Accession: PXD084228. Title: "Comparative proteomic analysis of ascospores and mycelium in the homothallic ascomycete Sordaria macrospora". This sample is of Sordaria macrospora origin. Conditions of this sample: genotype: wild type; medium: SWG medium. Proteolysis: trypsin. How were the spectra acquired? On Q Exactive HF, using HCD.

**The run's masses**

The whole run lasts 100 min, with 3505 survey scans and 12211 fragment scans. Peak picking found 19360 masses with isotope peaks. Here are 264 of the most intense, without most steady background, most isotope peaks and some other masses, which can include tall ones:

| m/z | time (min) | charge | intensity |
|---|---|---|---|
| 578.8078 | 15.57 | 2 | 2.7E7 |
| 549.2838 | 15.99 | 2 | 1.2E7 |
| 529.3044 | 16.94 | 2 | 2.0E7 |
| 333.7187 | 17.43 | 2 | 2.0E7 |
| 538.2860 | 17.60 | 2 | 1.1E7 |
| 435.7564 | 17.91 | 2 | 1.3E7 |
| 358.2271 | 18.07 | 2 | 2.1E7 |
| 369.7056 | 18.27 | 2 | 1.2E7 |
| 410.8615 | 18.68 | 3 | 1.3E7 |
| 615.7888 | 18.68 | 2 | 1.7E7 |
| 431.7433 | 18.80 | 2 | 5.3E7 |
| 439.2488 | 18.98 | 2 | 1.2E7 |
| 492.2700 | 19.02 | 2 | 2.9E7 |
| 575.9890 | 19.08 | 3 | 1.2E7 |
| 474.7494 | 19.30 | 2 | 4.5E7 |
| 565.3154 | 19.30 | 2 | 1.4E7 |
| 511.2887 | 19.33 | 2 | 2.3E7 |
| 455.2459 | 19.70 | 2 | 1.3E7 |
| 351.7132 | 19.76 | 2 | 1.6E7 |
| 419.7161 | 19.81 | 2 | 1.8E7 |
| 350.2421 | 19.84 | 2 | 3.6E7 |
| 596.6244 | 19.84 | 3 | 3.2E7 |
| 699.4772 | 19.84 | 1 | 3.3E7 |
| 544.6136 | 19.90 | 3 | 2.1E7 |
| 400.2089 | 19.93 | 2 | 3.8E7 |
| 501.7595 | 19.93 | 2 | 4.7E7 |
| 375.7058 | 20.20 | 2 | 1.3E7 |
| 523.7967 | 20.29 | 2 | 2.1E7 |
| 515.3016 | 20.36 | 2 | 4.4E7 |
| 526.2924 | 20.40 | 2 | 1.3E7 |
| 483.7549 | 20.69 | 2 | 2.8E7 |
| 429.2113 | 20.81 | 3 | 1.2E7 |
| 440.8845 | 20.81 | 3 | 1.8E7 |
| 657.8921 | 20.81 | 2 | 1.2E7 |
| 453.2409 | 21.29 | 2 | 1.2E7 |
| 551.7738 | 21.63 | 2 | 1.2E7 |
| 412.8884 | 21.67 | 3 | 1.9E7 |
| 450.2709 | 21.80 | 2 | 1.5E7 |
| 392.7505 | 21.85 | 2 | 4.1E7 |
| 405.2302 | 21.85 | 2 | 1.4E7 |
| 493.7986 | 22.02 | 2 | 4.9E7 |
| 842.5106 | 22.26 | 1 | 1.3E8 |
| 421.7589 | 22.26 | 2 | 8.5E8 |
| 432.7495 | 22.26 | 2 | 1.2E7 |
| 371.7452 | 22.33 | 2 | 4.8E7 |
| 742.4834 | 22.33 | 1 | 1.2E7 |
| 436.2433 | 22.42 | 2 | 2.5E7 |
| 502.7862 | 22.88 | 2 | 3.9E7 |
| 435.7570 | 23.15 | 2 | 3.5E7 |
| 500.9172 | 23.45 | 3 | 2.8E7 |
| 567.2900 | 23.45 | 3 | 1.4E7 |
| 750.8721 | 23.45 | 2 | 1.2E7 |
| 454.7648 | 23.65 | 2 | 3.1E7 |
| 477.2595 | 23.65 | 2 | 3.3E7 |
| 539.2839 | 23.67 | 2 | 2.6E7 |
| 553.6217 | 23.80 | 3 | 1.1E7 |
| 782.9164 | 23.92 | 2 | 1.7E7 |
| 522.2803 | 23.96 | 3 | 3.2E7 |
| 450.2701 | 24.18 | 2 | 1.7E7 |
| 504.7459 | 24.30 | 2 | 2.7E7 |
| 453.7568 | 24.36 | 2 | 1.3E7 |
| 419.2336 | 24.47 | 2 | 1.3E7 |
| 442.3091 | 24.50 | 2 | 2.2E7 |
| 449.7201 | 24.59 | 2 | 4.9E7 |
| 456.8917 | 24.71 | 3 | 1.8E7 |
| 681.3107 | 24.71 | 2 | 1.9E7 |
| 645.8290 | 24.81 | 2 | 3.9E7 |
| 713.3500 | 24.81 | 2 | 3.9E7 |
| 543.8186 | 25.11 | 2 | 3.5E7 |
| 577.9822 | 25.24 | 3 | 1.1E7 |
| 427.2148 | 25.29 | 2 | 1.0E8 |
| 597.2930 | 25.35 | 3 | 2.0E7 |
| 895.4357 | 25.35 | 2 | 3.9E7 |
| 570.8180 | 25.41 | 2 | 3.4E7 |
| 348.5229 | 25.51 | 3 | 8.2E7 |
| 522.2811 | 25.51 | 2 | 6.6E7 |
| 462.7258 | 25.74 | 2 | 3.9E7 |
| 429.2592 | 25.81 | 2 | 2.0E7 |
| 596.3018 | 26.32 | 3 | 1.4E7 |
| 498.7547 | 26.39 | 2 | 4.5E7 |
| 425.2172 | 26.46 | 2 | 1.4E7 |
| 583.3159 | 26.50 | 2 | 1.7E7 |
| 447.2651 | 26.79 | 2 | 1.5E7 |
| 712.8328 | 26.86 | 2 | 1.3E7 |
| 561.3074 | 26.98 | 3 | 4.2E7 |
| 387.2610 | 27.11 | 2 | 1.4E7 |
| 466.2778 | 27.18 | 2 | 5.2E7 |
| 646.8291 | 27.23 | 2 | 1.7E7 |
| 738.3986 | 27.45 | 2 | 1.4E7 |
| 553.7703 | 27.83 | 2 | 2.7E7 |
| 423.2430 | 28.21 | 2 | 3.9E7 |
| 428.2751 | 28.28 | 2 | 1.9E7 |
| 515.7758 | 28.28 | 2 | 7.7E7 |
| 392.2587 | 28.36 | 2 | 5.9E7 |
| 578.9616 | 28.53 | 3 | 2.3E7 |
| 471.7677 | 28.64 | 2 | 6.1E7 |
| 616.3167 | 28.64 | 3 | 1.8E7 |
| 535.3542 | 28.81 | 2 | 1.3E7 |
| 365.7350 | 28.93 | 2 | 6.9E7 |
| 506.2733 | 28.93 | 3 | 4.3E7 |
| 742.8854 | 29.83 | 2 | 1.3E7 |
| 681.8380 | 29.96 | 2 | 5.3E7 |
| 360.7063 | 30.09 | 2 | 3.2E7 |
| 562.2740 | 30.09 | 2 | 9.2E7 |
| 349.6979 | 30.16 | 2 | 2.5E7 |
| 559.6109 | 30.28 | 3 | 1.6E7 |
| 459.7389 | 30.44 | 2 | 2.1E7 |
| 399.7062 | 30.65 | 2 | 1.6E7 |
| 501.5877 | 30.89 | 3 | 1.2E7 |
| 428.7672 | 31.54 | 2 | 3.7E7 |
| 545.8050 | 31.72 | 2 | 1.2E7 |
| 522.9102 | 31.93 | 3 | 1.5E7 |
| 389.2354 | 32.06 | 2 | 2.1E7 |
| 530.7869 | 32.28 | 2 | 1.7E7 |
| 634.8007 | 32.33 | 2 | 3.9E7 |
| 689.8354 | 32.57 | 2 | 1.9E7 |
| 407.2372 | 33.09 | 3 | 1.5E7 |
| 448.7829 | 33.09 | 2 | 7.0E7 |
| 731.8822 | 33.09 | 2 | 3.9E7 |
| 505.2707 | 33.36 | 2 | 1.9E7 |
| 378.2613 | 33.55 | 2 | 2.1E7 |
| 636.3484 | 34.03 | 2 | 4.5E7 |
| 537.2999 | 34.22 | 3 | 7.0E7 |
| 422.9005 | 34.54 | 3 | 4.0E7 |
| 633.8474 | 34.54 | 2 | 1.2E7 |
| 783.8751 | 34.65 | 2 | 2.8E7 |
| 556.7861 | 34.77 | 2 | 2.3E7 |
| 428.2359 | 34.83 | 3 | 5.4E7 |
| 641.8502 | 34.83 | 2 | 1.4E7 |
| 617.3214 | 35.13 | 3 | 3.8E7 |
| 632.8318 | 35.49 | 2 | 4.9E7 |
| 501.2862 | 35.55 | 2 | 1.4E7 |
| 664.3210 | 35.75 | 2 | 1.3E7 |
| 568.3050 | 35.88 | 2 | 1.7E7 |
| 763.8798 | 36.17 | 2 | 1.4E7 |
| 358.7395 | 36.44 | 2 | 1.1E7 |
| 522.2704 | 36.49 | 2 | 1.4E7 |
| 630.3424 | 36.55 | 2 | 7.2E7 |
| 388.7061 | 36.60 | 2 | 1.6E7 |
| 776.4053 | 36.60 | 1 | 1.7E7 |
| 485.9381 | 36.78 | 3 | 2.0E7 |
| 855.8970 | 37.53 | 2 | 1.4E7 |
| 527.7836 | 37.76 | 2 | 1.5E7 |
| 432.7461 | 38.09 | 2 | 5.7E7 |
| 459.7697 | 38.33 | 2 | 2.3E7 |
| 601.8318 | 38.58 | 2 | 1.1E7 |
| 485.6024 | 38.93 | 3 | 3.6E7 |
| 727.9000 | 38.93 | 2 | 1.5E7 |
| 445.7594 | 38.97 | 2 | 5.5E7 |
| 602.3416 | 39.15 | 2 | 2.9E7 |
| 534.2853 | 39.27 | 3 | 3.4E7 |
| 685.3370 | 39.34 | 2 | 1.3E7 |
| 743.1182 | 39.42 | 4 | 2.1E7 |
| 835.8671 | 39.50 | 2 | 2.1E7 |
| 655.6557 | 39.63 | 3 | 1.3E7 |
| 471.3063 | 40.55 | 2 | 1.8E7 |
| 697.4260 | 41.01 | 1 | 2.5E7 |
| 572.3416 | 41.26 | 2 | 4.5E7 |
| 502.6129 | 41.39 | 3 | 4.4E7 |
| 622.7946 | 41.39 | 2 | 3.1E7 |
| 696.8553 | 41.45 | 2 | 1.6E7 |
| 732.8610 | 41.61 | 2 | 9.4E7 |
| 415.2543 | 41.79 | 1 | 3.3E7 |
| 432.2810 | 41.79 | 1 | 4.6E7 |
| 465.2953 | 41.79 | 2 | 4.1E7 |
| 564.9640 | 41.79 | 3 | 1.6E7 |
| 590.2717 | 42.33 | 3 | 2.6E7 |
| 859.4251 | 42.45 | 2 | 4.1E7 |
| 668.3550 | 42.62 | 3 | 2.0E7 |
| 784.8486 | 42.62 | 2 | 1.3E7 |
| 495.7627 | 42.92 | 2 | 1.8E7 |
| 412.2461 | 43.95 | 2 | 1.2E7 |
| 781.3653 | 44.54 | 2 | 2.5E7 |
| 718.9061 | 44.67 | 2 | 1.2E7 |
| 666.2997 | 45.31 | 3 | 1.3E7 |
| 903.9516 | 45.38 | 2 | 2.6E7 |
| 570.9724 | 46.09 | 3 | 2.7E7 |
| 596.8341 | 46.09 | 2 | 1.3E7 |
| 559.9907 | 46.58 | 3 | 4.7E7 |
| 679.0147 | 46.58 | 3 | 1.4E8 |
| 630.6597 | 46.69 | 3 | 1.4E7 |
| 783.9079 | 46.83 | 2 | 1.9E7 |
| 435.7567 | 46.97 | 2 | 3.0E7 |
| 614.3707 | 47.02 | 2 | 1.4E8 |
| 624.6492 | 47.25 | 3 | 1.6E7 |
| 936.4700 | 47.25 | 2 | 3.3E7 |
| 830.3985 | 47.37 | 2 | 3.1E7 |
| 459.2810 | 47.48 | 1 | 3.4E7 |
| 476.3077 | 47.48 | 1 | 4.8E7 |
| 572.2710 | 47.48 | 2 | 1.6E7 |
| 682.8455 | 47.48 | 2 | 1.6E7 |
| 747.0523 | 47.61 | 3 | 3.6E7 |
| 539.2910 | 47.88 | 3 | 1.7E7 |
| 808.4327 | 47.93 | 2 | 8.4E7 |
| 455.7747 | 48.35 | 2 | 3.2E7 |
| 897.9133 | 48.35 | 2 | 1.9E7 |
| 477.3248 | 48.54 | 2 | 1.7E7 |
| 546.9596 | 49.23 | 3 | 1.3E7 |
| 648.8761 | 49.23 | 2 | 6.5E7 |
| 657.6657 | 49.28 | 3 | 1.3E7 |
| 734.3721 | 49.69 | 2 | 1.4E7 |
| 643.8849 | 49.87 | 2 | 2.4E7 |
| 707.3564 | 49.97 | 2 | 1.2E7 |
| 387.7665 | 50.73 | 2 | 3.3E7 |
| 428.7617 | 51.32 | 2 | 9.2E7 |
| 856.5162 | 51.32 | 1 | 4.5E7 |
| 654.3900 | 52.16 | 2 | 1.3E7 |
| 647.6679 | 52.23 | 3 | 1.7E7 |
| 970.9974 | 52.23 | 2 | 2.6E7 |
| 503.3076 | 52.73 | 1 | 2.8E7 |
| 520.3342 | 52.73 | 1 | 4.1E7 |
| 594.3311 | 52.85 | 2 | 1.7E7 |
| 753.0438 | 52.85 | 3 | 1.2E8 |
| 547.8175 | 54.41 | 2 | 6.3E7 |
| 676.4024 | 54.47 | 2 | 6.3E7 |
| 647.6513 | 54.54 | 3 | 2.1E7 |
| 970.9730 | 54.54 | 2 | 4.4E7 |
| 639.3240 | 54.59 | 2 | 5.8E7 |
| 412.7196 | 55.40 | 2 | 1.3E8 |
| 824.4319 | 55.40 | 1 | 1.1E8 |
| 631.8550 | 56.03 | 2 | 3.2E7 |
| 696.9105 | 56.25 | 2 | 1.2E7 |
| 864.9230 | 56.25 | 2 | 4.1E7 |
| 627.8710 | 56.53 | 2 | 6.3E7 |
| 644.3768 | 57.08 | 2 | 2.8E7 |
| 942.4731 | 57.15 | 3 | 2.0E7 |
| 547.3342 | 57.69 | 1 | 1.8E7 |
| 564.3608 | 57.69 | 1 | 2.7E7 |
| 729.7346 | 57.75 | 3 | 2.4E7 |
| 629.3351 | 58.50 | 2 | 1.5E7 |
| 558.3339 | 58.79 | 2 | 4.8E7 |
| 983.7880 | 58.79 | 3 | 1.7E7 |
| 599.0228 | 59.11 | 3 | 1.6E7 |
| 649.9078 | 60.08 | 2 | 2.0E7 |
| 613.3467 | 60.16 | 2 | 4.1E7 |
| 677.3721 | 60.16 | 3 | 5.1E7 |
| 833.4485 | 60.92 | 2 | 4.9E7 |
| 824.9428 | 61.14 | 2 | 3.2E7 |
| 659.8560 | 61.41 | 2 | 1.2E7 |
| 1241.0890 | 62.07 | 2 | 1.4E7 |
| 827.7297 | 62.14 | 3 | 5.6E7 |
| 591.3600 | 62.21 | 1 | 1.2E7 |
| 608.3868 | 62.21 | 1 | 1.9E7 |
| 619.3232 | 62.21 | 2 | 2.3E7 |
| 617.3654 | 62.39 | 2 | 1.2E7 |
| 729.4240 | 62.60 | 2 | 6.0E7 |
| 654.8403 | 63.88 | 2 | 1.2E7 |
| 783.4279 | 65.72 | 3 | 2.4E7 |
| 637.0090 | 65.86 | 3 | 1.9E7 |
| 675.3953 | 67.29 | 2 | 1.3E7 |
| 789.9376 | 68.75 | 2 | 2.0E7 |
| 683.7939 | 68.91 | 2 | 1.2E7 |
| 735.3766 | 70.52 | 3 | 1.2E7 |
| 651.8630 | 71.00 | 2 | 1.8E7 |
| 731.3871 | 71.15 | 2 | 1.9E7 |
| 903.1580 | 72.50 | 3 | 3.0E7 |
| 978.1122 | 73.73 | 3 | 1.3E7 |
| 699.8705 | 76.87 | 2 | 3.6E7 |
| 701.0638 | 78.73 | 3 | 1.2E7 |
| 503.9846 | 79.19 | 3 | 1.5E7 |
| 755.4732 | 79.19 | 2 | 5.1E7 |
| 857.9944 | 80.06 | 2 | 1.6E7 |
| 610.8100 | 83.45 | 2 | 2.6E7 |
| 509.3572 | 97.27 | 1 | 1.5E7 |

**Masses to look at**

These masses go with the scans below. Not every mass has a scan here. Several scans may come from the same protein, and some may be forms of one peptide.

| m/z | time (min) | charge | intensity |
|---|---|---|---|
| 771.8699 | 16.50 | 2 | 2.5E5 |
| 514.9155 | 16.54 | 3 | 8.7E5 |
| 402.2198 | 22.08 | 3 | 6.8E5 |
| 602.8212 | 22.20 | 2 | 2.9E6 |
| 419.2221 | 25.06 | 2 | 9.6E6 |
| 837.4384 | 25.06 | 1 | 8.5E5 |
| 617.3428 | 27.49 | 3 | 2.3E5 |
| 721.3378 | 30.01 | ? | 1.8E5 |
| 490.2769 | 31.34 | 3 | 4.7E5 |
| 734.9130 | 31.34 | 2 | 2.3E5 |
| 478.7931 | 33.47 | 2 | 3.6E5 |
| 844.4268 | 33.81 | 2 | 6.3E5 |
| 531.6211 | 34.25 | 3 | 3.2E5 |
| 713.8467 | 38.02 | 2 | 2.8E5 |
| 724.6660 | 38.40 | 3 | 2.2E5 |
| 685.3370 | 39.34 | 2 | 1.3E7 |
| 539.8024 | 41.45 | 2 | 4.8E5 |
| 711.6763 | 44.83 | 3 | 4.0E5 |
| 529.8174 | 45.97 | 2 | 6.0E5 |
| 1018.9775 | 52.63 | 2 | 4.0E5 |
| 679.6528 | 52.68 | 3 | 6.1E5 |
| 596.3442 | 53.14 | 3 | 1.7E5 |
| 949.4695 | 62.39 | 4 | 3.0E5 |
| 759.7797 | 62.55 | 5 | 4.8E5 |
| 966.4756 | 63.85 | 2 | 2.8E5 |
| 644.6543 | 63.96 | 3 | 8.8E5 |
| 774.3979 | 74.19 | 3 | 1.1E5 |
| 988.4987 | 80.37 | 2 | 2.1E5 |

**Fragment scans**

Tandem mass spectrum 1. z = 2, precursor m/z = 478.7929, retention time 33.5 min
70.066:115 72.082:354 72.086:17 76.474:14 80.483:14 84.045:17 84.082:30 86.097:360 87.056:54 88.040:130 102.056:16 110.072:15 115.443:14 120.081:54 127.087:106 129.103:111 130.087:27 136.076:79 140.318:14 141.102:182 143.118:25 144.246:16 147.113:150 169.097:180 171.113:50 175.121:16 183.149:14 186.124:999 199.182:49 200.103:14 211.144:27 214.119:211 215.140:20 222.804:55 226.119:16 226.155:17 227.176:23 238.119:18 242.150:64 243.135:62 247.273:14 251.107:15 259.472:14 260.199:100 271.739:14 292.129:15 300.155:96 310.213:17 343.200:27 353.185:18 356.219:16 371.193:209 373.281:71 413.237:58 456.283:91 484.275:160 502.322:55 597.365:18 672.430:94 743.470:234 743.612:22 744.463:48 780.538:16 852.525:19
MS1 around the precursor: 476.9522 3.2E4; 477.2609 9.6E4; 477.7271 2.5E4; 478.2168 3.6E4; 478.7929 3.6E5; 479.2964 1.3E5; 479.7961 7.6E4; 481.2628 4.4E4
Potential peptides:
1) NVAGIEIIK (very high)
Ions assigned: y1 147.113; y2 260.199; y3 373.281; y4 502.322; y6 672.430; y7 743.470; b2 214.119; y1-H2O 129.103; y1-NH3 130.087; a1 87.056; a2 186.124; internal VA-CO 143.118; internal VA 171.113; internal II-CO 199.182; internal IE-CO 215.140; internal II 227.176; internal AGI 242.150; internal IE 243.135; internal GIE 300.155; internal IEI 356.219; internal AGIE 371.193; internal GIEI 413.237; imm V 72.082; imm E-H2O 84.045; imm K-NH3 84.082; imm L/I 86.097; imm E 102.056

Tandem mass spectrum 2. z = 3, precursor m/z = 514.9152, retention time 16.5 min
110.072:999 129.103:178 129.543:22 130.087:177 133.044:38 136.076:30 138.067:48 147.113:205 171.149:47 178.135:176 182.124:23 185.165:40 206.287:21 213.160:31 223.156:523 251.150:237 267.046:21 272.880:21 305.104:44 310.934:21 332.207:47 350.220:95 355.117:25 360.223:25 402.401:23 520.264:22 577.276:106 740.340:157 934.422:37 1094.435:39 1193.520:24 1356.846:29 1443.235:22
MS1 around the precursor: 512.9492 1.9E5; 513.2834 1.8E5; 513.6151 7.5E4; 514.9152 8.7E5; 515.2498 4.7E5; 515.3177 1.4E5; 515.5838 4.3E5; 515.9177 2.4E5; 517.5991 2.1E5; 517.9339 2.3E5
Potential peptides:
1) HIVVC[Carbamidomethyl]GHYGC[Carbamidomethyl]GGVK (very high)
Ions assigned: y1 147.113; y4 360.223; y6 577.276; y7 740.340; y9 934.422; y10 1094.435; y11 1193.520; b2 251.150; b3 350.220; y1-H2O 129.103; y1-NH3 130.087; b3-H2O 332.207; a2 223.156; internal IV-CO 185.165; internal IV 213.160; internal C[Carbamidomethyl]GH 355.117; imm H 110.072; imm C(cam) 133.044; imm Y 136.076

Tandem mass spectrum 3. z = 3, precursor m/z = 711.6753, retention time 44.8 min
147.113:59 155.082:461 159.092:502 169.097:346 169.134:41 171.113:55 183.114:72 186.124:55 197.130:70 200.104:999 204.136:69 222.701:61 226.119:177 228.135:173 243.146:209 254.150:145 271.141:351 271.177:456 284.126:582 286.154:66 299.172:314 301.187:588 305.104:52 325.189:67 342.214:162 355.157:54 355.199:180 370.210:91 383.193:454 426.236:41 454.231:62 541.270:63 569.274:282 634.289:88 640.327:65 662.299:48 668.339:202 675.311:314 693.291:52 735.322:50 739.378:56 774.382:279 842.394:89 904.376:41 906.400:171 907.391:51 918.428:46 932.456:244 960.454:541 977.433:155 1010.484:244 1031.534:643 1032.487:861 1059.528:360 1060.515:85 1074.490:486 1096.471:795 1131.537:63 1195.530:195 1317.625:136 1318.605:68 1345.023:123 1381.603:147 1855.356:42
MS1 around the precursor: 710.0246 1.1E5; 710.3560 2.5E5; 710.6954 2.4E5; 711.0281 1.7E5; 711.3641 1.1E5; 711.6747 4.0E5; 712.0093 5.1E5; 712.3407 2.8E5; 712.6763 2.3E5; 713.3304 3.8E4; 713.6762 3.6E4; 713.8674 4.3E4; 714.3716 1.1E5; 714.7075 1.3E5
Potential peptides:
1) AGAVAPADVWVPAGNTGM[Oxidation]EPGK with a sodium ion in place of a proton (+21.982 Da); the site is not settled (high)
Ions assigned: y1 147.113; y2 204.136; y3 301.187; y6 634.289; y9 906.400; y10 977.433; y11 1074.490; b3 200.104; b4 299.172; b5 370.210; b8 675.311; b9 774.382; b10 960.454; b11 1059.528; y2-H2O 186.124; a4 271.177; a5 342.214; a10 932.456; a11 1031.534; internal PAG 226.119; internal GAV 228.135; internal EPG 284.126; internal VPAG 325.189; imm W 159.092

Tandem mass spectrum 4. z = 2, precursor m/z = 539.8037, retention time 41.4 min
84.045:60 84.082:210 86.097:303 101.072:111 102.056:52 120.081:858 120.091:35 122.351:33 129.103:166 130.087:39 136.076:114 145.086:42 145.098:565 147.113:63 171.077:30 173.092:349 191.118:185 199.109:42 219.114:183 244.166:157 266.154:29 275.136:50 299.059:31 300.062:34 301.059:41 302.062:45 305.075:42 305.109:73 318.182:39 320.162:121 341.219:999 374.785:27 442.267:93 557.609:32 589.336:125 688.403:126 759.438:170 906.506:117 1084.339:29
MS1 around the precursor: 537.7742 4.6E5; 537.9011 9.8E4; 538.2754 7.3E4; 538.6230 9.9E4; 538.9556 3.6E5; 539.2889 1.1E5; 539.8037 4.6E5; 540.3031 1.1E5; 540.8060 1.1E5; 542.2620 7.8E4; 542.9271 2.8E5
Potential peptides:
1) TAFAVFTPPK (very high)
Ions assigned: y1 147.113; y2 244.166; y3 341.219; y4 442.267; y5 589.336; y6 688.403; y7 759.438; y8 906.506; b2 173.092; b3 320.162; y1-H2O 129.103; y1-NH3 130.087; a2 145.098; internal AF-CO 191.118; internal TP 199.109; internal AF 219.114; internal FAV 318.182; imm K-NH3 84.082; imm F 120.081

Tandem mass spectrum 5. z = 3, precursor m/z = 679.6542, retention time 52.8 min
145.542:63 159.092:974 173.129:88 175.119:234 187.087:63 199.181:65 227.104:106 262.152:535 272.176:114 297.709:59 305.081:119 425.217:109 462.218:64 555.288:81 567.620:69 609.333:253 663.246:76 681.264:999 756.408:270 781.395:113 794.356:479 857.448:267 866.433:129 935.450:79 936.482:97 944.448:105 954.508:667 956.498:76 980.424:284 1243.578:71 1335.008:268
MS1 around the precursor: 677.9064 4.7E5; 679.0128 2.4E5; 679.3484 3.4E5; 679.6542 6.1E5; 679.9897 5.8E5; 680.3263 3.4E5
Potential peptides:
1) LAAGQNPEYLWIGC[Carbamidomethyl]SDSR (high)
Ions assigned: y1 175.119; y2 262.152; y6 681.264; y7 794.356; y8 980.424; b6 555.288; b8 781.395; b9 944.448; y6-H2O 663.246; internal PE 227.104; imm W 159.092

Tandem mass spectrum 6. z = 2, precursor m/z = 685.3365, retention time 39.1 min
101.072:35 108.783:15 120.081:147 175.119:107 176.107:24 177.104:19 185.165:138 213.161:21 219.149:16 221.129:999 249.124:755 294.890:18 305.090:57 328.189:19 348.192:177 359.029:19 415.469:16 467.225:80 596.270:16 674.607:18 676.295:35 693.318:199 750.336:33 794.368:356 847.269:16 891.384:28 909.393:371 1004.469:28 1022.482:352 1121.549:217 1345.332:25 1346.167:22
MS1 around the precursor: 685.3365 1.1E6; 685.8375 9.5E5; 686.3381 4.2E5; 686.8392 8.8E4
Potential peptides:
1) TFVIDTPEYER (very high)
Ions assigned: y1 175.119; y3 467.225; y4 596.270; y5 693.318; y6 794.368; y7 909.393; y8 1022.482; y9 1121.549; b2 249.124; b3 348.192; y5-NH3 676.295; y7-H2O 891.384; y8-H2O 1004.469; a2 221.129; internal VI-CO 185.165; internal VI 213.161; internal VID 328.189; imm F 120.081

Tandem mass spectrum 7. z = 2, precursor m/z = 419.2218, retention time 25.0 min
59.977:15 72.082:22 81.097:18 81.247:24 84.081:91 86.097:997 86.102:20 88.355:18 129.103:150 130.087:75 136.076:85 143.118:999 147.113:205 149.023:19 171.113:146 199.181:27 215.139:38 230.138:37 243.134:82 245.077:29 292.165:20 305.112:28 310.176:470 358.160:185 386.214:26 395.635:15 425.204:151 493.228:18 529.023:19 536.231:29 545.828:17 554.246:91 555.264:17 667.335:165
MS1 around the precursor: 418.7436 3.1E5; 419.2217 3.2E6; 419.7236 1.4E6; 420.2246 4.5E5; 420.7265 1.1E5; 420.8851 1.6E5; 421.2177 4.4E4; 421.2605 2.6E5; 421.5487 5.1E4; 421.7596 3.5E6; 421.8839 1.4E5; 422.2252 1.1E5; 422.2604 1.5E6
Potential peptides:
1) GLLEDYK (very high)
Ions assigned: y1 147.113; y2 310.176; y3 425.204; y4 554.246; y5 667.335; b2 171.113; y1-H2O 129.103; y1-NH3 130.087; y2-H2O 292.165; y4-H2O 536.231; a2 143.118; internal LE-CO 215.139; internal LE 243.134; internal ED 245.077; internal LED 358.160; imm K-NH3 84.081; imm L/I 86.097; imm Y 136.076

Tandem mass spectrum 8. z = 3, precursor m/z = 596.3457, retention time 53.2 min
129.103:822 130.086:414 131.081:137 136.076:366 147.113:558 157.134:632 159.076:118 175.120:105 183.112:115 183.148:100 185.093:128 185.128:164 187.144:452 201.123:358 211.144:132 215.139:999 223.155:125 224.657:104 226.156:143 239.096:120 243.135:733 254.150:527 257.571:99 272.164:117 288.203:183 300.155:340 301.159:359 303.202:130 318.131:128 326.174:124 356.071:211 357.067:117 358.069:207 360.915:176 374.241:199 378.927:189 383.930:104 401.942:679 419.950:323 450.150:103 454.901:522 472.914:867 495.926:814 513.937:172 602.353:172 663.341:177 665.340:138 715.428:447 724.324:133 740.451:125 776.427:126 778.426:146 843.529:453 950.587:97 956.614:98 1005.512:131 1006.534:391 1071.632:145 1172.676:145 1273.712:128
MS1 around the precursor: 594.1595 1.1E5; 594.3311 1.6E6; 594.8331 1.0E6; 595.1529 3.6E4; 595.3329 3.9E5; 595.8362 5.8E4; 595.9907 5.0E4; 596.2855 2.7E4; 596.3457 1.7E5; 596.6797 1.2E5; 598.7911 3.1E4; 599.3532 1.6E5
Potential peptides:
1) GTIEITTDLKLVEAGVK (very high)
Ions assigned: y1 147.113; y3 303.202; y4 374.241; y6 602.353; y7 715.428; y8 843.529; y9 956.614; y10 1071.632; y11 1172.676; y12 1273.712; b2 159.076; b3 272.164; y1-H2O 129.103; y1-NH3 130.086; y5-H2O^2 243.135; b3-H2O 254.150; a2 131.081; internal VEA 300.155; internal TTD 318.131

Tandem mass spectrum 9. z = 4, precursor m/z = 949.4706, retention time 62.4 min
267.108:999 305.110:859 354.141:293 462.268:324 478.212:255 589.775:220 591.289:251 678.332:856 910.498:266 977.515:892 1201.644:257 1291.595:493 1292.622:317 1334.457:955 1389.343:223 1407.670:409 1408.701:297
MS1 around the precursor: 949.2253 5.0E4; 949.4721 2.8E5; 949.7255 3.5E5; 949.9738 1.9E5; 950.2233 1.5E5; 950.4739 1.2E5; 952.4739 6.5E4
Potential peptides:
1) EHSPNEGKGEIIPIGPC[Carbamidomethyl]DVTDKDSLQSLVTDLSSR picked at isotope +1 (low)
2) EHSPN[Deamidated]EGKGEIIPIGPC[Carbamidomethyl]DVTDKDSLQSLVTDLSSR (very low)
The 1 Da shift has two readings: isotope or deamidation.
Ions assigned under the best match: y4 462.268; y6 678.332; y9 977.515; b2 267.108; b3 354.141; b11^2 589.775; y11-NH3 1201.644

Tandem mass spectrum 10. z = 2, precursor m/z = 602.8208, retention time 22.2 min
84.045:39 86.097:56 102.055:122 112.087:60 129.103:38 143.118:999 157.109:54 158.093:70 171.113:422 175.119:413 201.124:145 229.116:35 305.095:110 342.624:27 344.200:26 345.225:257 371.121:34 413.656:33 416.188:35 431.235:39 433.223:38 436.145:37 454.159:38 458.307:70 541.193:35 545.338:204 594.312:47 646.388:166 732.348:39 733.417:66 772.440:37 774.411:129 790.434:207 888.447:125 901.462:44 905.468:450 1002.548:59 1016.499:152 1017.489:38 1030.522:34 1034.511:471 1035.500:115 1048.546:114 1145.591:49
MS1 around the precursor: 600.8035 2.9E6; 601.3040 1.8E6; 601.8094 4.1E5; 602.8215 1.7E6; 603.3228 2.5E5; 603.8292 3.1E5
Potential peptides:
1) RFEVLENAAR (high)
Ions assigned: y1 175.119; y4 431.235; y7 772.440; y8 901.462; y9 1048.546; b3 433.223; b6 774.411; b7 888.447; b9 1030.522; y1-H2O 157.109; y1-NH3 158.093; b3-NH3 416.188; precursor-NH3^2 594.312; imm E-H2O 84.045; imm L/I 86.097; imm E 102.055; imm R-NH3 112.087

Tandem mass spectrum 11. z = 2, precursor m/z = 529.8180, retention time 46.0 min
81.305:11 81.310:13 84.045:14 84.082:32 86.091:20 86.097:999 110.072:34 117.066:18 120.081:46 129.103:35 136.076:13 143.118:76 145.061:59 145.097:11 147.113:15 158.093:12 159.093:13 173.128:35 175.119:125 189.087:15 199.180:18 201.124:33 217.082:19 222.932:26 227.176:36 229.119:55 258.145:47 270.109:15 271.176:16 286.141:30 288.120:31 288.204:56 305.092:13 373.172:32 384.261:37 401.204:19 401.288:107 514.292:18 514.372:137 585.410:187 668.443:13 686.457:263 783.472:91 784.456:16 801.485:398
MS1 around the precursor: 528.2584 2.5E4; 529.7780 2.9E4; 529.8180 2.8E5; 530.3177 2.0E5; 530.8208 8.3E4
Potential peptides:
1) SGIDTAILLR (very high)
Ions assigned: y1 175.119; y2 288.204; y3 401.288; y4 514.372; y5 585.410; y6 686.457; y7 801.485; b2 145.061; b3 258.145; b4 373.172; y1-NH3 158.093; y2-NH3 271.176; y3-NH3 384.261; y6-H2O 668.443; y7-H2O 783.472; y7-NH3 784.456; a2 117.066; internal DT-CO 189.087; internal IL-CO 199.180; internal ID-CO 201.124; internal DT 217.082; internal IL 227.176; internal ID 229.119; internal DTA-H2O 270.109; internal GID 286.141; internal DTA 288.120; internal IDTA 401.204; imm L/I 86.097

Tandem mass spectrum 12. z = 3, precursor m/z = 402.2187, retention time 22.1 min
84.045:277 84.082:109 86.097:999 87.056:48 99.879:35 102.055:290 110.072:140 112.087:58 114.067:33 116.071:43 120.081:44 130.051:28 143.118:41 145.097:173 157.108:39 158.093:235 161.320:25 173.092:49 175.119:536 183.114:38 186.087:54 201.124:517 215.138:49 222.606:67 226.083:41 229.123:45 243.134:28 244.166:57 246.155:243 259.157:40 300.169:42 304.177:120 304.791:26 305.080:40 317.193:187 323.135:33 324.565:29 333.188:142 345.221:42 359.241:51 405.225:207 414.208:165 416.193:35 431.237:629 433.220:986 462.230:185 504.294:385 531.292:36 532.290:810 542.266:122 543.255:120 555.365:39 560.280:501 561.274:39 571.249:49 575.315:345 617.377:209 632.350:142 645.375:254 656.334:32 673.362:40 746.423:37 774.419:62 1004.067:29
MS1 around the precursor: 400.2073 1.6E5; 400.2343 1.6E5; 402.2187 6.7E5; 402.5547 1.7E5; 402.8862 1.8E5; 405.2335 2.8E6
Same neutral mass as scan 10, in a different charge state and at about the same time. Shared peaks include that scan's b3, b6, y1 and y4.
Potential peptides:
1) RFEVLENAAR (very high)
Ions assigned: y1 175.119; y2 246.155; y3 317.193; y4 431.237; y5 560.280; y6 673.362; b2 304.177; b3 433.220; b4 532.290; b5 645.375; b6 774.419; y1-H2O 157.108; y1-NH3 158.093; y3-NH3 300.169; y4-NH3 414.208; y5-H2O 542.266; y5-NH3 543.255; y6-NH3 656.334; b3-NH3 416.193; a3 405.225; a4 504.294; a5 617.377; a6 746.423; internal NA 186.087; internal LE-CO 215.138; internal LE 243.134; imm E-H2O 84.045; imm L/I 86.097; imm N 87.056; imm E 102.055; imm R-NH3 112.087; imm F 120.081

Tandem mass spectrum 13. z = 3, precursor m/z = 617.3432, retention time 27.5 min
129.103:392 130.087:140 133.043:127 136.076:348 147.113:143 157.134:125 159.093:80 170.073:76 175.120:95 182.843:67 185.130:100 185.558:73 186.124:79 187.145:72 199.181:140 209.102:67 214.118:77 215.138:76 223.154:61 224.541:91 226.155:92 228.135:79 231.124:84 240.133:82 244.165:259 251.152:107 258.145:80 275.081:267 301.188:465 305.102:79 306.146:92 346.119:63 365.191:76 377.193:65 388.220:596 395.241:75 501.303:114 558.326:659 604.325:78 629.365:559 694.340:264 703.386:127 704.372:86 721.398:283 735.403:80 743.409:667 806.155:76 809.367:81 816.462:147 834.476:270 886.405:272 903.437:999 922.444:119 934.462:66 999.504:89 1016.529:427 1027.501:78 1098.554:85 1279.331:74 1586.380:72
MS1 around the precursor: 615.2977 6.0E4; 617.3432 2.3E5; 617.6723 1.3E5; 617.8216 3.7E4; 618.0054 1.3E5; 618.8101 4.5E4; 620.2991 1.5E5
Potential peptides:
1) EKHLNVLIC[Carbamidomethyl]NAGISGPK (high)
Ions assigned: y1 147.113; y2 244.165; y3 301.188; y4 388.220; y5 501.303; y5^2 251.152; y6 558.326; y7 629.365; y8 743.409; y9 903.437; y10 1016.529; b2 258.145; b6 721.398; b7 834.476; y1-H2O 129.103; y1-NH3 130.087; y2-H2O 226.155; y9-NH3 886.405; y10-NH3 999.504; b2-H2O 240.133; b3-H2O 377.193; b5-H2O 604.325; b6-H2O 703.386; b6-NH3 704.372; b7-H2O 816.462; internal NV-CO 186.124; internal NV 214.118; internal LN 228.135; internal C[Carbamidomethyl]N 275.081; internal C[Carbamidomethyl]NA 346.119; internal HLN 365.191; imm C(cam) 133.043

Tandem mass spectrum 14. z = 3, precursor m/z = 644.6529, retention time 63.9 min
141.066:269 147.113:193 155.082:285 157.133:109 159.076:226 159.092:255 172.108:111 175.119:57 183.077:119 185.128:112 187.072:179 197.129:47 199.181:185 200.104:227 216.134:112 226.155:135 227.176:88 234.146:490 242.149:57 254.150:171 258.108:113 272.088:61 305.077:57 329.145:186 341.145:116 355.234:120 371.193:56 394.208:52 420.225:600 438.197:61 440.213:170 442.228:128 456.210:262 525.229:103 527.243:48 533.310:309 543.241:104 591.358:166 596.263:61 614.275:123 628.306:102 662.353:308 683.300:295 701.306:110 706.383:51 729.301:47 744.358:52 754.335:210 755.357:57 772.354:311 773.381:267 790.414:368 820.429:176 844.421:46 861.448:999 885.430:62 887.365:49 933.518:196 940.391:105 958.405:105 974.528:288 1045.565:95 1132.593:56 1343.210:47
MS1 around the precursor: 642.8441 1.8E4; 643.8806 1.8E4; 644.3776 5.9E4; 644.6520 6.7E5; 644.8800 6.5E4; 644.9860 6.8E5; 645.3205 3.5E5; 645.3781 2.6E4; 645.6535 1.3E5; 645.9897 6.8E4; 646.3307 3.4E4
Potential peptides:
1) ADPGVSDSASAIAQELWSK (very high)
Ions assigned: y1 147.113; y2 234.146; y3 420.225; y4 533.310; y5 662.353; y6 790.414; y7 861.448; y8 974.528; y9 1045.565; y10 1132.593; b2 187.072; b4 341.145; b5 440.213; b6 527.243; b8 729.301; b10 887.365; b11 958.405; y2-H2O 216.134; y6-NH3 773.381; y7-NH3 844.421; b11-H2O 940.391; a2 159.076; a8 701.306; internal PG 155.082; internal AI-CO 157.133; internal AQ-CO 172.108; internal AI 185.128; internal AQ 200.104; internal PGV 254.150; internal QE 258.108; internal AQE 329.145; internal QEL 371.193; internal IAQE 442.228; internal PGVSD 456.210; internal PGVSDS 543.241; imm W 159.092

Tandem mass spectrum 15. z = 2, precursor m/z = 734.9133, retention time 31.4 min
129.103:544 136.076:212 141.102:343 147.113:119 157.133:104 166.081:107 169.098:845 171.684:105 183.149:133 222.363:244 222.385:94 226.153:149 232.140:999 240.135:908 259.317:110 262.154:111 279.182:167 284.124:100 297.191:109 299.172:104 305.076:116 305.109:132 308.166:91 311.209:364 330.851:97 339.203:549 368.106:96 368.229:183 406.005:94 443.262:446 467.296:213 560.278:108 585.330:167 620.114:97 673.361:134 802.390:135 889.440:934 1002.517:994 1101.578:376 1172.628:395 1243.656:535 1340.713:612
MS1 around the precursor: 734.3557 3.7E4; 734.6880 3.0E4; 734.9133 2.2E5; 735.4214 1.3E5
Potential peptides:
1) KPAAVISELVNDGR (very high)
Ions assigned: y2 232.140; y5 560.278; y6 673.361; y7 802.390; y8 889.440; y9 1002.517; y10 1101.578; y11 1172.628; y12 1243.656; y13 1340.713; b2 226.153; b3 297.191; b4 368.229; b5 467.296; b3-H2O 279.182; internal PA-CO 141.102; internal PA 169.098; internal PAA 240.135; internal PAAV 339.203

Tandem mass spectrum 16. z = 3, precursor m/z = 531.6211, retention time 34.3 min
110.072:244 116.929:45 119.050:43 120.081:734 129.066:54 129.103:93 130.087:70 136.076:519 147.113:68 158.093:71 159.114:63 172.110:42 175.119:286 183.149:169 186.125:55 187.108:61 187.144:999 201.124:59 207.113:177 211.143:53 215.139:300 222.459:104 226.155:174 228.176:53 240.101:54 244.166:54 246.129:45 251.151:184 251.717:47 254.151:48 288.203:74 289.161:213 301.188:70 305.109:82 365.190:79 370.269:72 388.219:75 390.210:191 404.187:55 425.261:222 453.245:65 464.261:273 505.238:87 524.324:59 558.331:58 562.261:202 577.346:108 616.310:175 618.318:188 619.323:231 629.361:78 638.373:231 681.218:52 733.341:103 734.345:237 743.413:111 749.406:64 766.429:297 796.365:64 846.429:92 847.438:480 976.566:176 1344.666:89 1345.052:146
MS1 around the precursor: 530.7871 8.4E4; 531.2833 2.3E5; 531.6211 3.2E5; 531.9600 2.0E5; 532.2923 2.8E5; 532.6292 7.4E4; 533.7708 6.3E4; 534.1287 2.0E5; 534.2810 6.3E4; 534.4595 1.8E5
Against scan 13, this peptide measures about 257.17 Da lighter. The peaks in common include scan 13's y1, y2, y3, y4, y6, y7 and y8.
Potential peptides:
1) HLNVLIC[Carbamidomethyl]NAGISGPK (high)
Ions assigned: y1 147.113; y2 244.166; y3 301.188; y4 388.219; y6 558.331; y7 629.361; y8 743.413; b2 251.151; b3 365.190; b4 464.261; b5 577.346; y1-H2O 129.103; y1-NH3 130.087; y2-H2O 226.155; imm H 110.072

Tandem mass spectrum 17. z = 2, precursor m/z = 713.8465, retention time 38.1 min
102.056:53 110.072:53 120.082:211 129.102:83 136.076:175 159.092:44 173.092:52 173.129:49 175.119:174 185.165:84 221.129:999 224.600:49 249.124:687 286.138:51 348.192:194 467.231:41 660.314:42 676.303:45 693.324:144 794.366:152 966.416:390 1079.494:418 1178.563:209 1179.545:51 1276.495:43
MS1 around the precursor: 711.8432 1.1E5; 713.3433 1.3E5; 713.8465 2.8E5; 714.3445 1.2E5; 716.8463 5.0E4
Compared with scan 6, the neutral mass is about 57.02 Da heavier. Recurring here: that scan's b2, b3, y1, y3, y5 and y6. Shifted by that mass: that scan's y7 to 966.416, y8 to 1079.494, y9 to 1178.563.
Potential peptides:
1) TFVID[Carbamidomethyl]TPEYER (high)
Ions assigned: y1 175.119; y3 467.231; y5 693.324; y6 794.366; y7 966.416; y8 1079.494; y9 1178.563; b2 249.124; b3 348.192; y5-NH3 676.303; a2 221.129; internal ID[Carbamidomethyl] 286.138; imm E 102.056; imm F 120.082; imm Y 136.076

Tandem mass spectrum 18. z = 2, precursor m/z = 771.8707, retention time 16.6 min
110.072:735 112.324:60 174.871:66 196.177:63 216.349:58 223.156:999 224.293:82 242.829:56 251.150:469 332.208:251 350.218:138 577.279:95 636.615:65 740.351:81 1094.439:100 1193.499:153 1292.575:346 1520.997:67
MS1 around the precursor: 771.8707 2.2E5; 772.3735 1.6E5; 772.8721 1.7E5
The same neutral mass as scan 2, at another charge and at about the same time. Shared peaks include that scan's b2, b3, y6, y7, y10 and y11.
Potential peptides:
1) HIVVC[Carbamidomethyl]GHYGC[Carbamidomethyl]GGVK (high)
Ions assigned: y6 577.279; y7 740.351; y10 1094.439; y11 1193.499; y12 1292.575; b2 251.150; b3 350.218; b3-H2O 332.208; a2 223.156; imm H 110.072

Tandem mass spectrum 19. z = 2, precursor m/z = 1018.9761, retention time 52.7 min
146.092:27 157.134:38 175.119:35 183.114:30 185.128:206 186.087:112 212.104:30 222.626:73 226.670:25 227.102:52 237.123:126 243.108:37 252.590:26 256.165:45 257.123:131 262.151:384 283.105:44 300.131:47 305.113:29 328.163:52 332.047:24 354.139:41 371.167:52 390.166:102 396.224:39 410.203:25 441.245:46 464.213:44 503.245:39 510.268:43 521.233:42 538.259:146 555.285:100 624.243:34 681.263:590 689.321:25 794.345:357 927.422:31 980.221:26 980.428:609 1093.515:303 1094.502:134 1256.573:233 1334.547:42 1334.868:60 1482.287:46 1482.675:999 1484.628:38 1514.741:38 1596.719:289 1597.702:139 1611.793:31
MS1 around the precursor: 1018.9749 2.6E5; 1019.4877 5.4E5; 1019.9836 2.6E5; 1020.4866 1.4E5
The same neutral mass as scan 5, in a different charge state and at about the same time. Shared peaks include that scan's b6, y1, y2, y6, y7 and y8.
Potential peptides:
1) LAAGQNPEYLWIGC[Carbamidomethyl]SDSR (very high)
Ions assigned: y1 175.119; y2 262.151; y4 464.213; y5 624.243; y6 681.263; y7 794.345; y8 980.428; y9 1093.515; y10 1256.573; y12 1482.675; y13 1596.719; b2 185.128; b3 256.165; b5 441.245; b6 555.285; b6-NH3 538.259; b9-NH3 927.422; a2 157.134; internal GQ 186.087; internal NP 212.104; internal PE 227.102; internal QN 243.108; internal AGQ 257.123; internal GQN 300.131; internal AAGQ 328.163; internal AGQN 371.167; internal PEY 390.166

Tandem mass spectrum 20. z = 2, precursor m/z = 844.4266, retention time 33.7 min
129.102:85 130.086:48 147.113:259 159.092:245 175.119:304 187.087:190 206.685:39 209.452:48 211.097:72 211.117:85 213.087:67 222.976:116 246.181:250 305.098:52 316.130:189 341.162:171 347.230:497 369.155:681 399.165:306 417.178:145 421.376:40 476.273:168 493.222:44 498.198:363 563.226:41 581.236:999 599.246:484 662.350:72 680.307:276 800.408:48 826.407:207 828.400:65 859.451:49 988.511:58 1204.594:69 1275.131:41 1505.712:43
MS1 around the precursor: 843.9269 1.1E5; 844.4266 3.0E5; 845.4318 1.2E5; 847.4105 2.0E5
Potential peptides: unknown

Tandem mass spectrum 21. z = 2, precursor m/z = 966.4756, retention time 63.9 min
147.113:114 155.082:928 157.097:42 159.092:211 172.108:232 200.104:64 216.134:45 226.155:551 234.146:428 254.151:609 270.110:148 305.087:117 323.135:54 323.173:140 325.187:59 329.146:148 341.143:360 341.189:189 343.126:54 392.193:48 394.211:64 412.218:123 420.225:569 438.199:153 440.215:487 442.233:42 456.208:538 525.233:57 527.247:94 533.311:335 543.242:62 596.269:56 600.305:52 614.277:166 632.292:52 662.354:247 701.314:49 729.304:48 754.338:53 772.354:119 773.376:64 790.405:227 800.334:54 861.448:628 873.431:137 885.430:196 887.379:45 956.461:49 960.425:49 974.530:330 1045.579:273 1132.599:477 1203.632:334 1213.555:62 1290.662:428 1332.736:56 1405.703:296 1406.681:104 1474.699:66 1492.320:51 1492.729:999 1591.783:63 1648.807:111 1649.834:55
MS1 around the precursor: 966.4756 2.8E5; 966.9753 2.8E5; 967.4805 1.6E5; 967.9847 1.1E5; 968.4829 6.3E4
The same neutral mass as scan 14, at another charge and at about the same time. The peaks in common include scan 14's y3, y4, y5, y6, y7, y8, y9 and y10.
Potential peptides:
1) ADPGVSDSASAIAQELWSK (very high)
Ions assigned: y1 147.113; y2 234.146; y3 420.225; y4 533.311; y5 662.354; y6 790.405; y7 861.448; y8 974.530; y9 1045.579; y10 1132.599; y11 1203.632; y12 1290.662; y13 1405.703; y14 1492.729; y15 1591.783; y16 1648.807; y17^2 873.431; b4 341.143; b5 440.215; b6 527.247; b8 729.304; b9 800.334; b10 887.379; y2-H2O 216.134; y6-NH3 773.376; y14-H2O 1474.699; b4-H2O 323.135; a5 412.218; a8 701.314; internal PG 155.082; internal GV 157.097; internal AQ-CO 172.108; internal AQ 200.104; internal PGV 254.151; internal DPG 270.110; internal AQE 329.146; internal IAQE 442.233; internal PGVSD 456.208; internal PGVSDS 543.242; imm W 159.092

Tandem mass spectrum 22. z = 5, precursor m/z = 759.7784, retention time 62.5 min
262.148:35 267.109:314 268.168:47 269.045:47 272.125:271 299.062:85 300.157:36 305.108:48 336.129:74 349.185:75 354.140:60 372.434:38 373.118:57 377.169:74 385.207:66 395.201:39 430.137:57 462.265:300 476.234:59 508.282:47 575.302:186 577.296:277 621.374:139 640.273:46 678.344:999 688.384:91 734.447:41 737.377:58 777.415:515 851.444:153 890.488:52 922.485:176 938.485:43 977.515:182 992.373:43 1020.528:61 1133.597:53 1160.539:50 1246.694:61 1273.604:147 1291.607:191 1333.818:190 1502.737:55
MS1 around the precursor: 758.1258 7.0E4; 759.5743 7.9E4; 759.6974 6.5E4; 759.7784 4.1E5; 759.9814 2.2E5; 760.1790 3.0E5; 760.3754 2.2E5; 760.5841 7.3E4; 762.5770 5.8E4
Potential peptides:
1) EHSPNEGKGEIIPIGPC[Carbamidomethyl]DVTDKDSLQSLVTDLSSR picked at isotope +1 (high)
Ions assigned: y2 262.148; y3 349.185; y4 462.265; y5 577.296; y6 678.344; y7 777.415; y8 890.488; y9 977.515; b2 267.109; b3 354.140; b12 1291.607; b3-H2O 336.129; b11-H2O 1160.539; b12-H2O 1273.604; internal GEI 300.157; internal PC[Carbamidomethyl]D 373.118; internal GPC[Carbamidomethyl]D 430.137; internal PIGPC[Carbamidomethyl]D 640.273

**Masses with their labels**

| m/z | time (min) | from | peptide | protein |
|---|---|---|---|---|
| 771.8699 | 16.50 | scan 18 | HIVVC[Carbamidomethyl]GHYGC[Carbamidomethyl]GGVK | cas2 |
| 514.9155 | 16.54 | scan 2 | HIVVC[Carbamidomethyl]GHYGC[Carbamidomethyl]GGVK | cas2 |
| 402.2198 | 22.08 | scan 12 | RFEVLENAAR | Uncharacterized protein (A0A8S8ZRS7) |
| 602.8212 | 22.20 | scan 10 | RFEVLENAAR | Uncharacterized protein (A0A8S8ZRS7) |
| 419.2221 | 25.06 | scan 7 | GLLEDYK | 60S acidic ribosomal protein P0 (A0A8S8ZQ76) |
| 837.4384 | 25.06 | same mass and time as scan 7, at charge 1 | GLLEDYK | 60S acidic ribosomal protein P0 (A0A8S8ZQ76) |
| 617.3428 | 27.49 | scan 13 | EKHLNVLIC[Carbamidomethyl]NAGISGPK | Uncharacterized protein (A0A8S8ZRS7) |
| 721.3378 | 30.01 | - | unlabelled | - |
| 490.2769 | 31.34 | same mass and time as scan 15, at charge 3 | KPAAVISELVNDGR | 3,4-dihydroxy-2-butanone 4-phosphate synthase (A0A8S8ZRS2) |
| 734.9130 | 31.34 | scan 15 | KPAAVISELVNDGR | 3,4-dihydroxy-2-butanone 4-phosphate synthase (A0A8S8ZRS2) |
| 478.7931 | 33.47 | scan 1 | NVAGIEIIK | Mitochondrial ribosomal protein (A0A8S8ZRM3) |
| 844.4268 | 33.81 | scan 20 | unlabelled | - |
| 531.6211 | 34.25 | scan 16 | HLNVLIC[Carbamidomethyl]NAGISGPK | Uncharacterized protein (A0A8S8ZRS7) |
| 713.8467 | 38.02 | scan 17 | TFVID[Carbamidomethyl]TPEYER | 60S acidic ribosomal protein P0 (A0A8S8ZQ76) |
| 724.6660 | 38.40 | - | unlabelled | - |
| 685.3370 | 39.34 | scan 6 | TFVIDTPEYER | 60S acidic ribosomal protein P0 (A0A8S8ZQ76) |
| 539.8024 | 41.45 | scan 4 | TAFAVFTPPK | Mitochondrial ribosomal protein (A0A8S8ZRM3) |
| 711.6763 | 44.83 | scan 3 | AGAVAPADVWVPAGNTGM[Oxidation]EPGK, carrying a sodium ion in place of a proton (+21.982 Da) at an undetermined site | 60S acidic ribosomal protein P0 (A0A8S8ZQ76) |
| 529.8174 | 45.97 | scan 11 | SGIDTAILLR | Mitochondrial ribosomal protein (A0A8S8ZRM3) |
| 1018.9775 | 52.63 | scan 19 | LAAGQNPEYLWIGC[Carbamidomethyl]SDSR | cas2 |
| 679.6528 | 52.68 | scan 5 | LAAGQNPEYLWIGC[Carbamidomethyl]SDSR | cas2 |
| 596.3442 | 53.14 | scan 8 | GTIEITTDLKLVEAGVK | 60S acidic ribosomal protein P0 (A0A8S8ZQ76) |
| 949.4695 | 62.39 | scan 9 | EHSPNEGKGEIIPIGPC[Carbamidomethyl]DVTDKDSLQSLVTDLSSR picked at isotope +1 (only a guess) | Uncharacterized protein (A0A8S8ZRS7), if the peptide is right |
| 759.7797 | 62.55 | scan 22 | EHSPNEGKGEIIPIGPC[Carbamidomethyl]DVTDKDSLQSLVTDLSSR picked at isotope +1 | Uncharacterized protein (A0A8S8ZRS7) |
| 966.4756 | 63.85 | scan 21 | ADPGVSDSASAIAQELWSK | Uncharacterized protein (A0A8S8ZRS7) |
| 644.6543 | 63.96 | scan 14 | ADPGVSDSASAIAQELWSK | Uncharacterized protein (A0A8S8ZRS7) |
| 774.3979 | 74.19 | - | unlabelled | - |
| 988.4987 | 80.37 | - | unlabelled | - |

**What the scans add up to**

- Scans 1, 4 and 11: 3 peptides of Mitochondrial ribosomal protein (SMACR_02212, A0A8S8ZRM3). These scans cover residues 135-144, 235-244 and 262-270 of its 333 residues.
- Scans 2, 5, 18 and 19: 2 peptides of Carbonic anhydrase (cas2, C1L336). These scans cover residues 102-119 and 165-178 of its 284 residues.
- Scans 3, 6, 7, 8 and 17: 4 peptides of 60S acidic ribosomal protein P0 (SMACR_00356, A0A8S8ZQ76). These scans cover residues 17-23, 65-75, 111-132 and 148-164 of its 313 residues.
- Scans 10, 12, 13, 14, 16, 21 and 22: 5 peptides of Uncharacterized protein (SMACR_08508, A0A8S8ZRS7). These scans cover residues 50-130 of its 304 residues. Scan 9 may belong here too.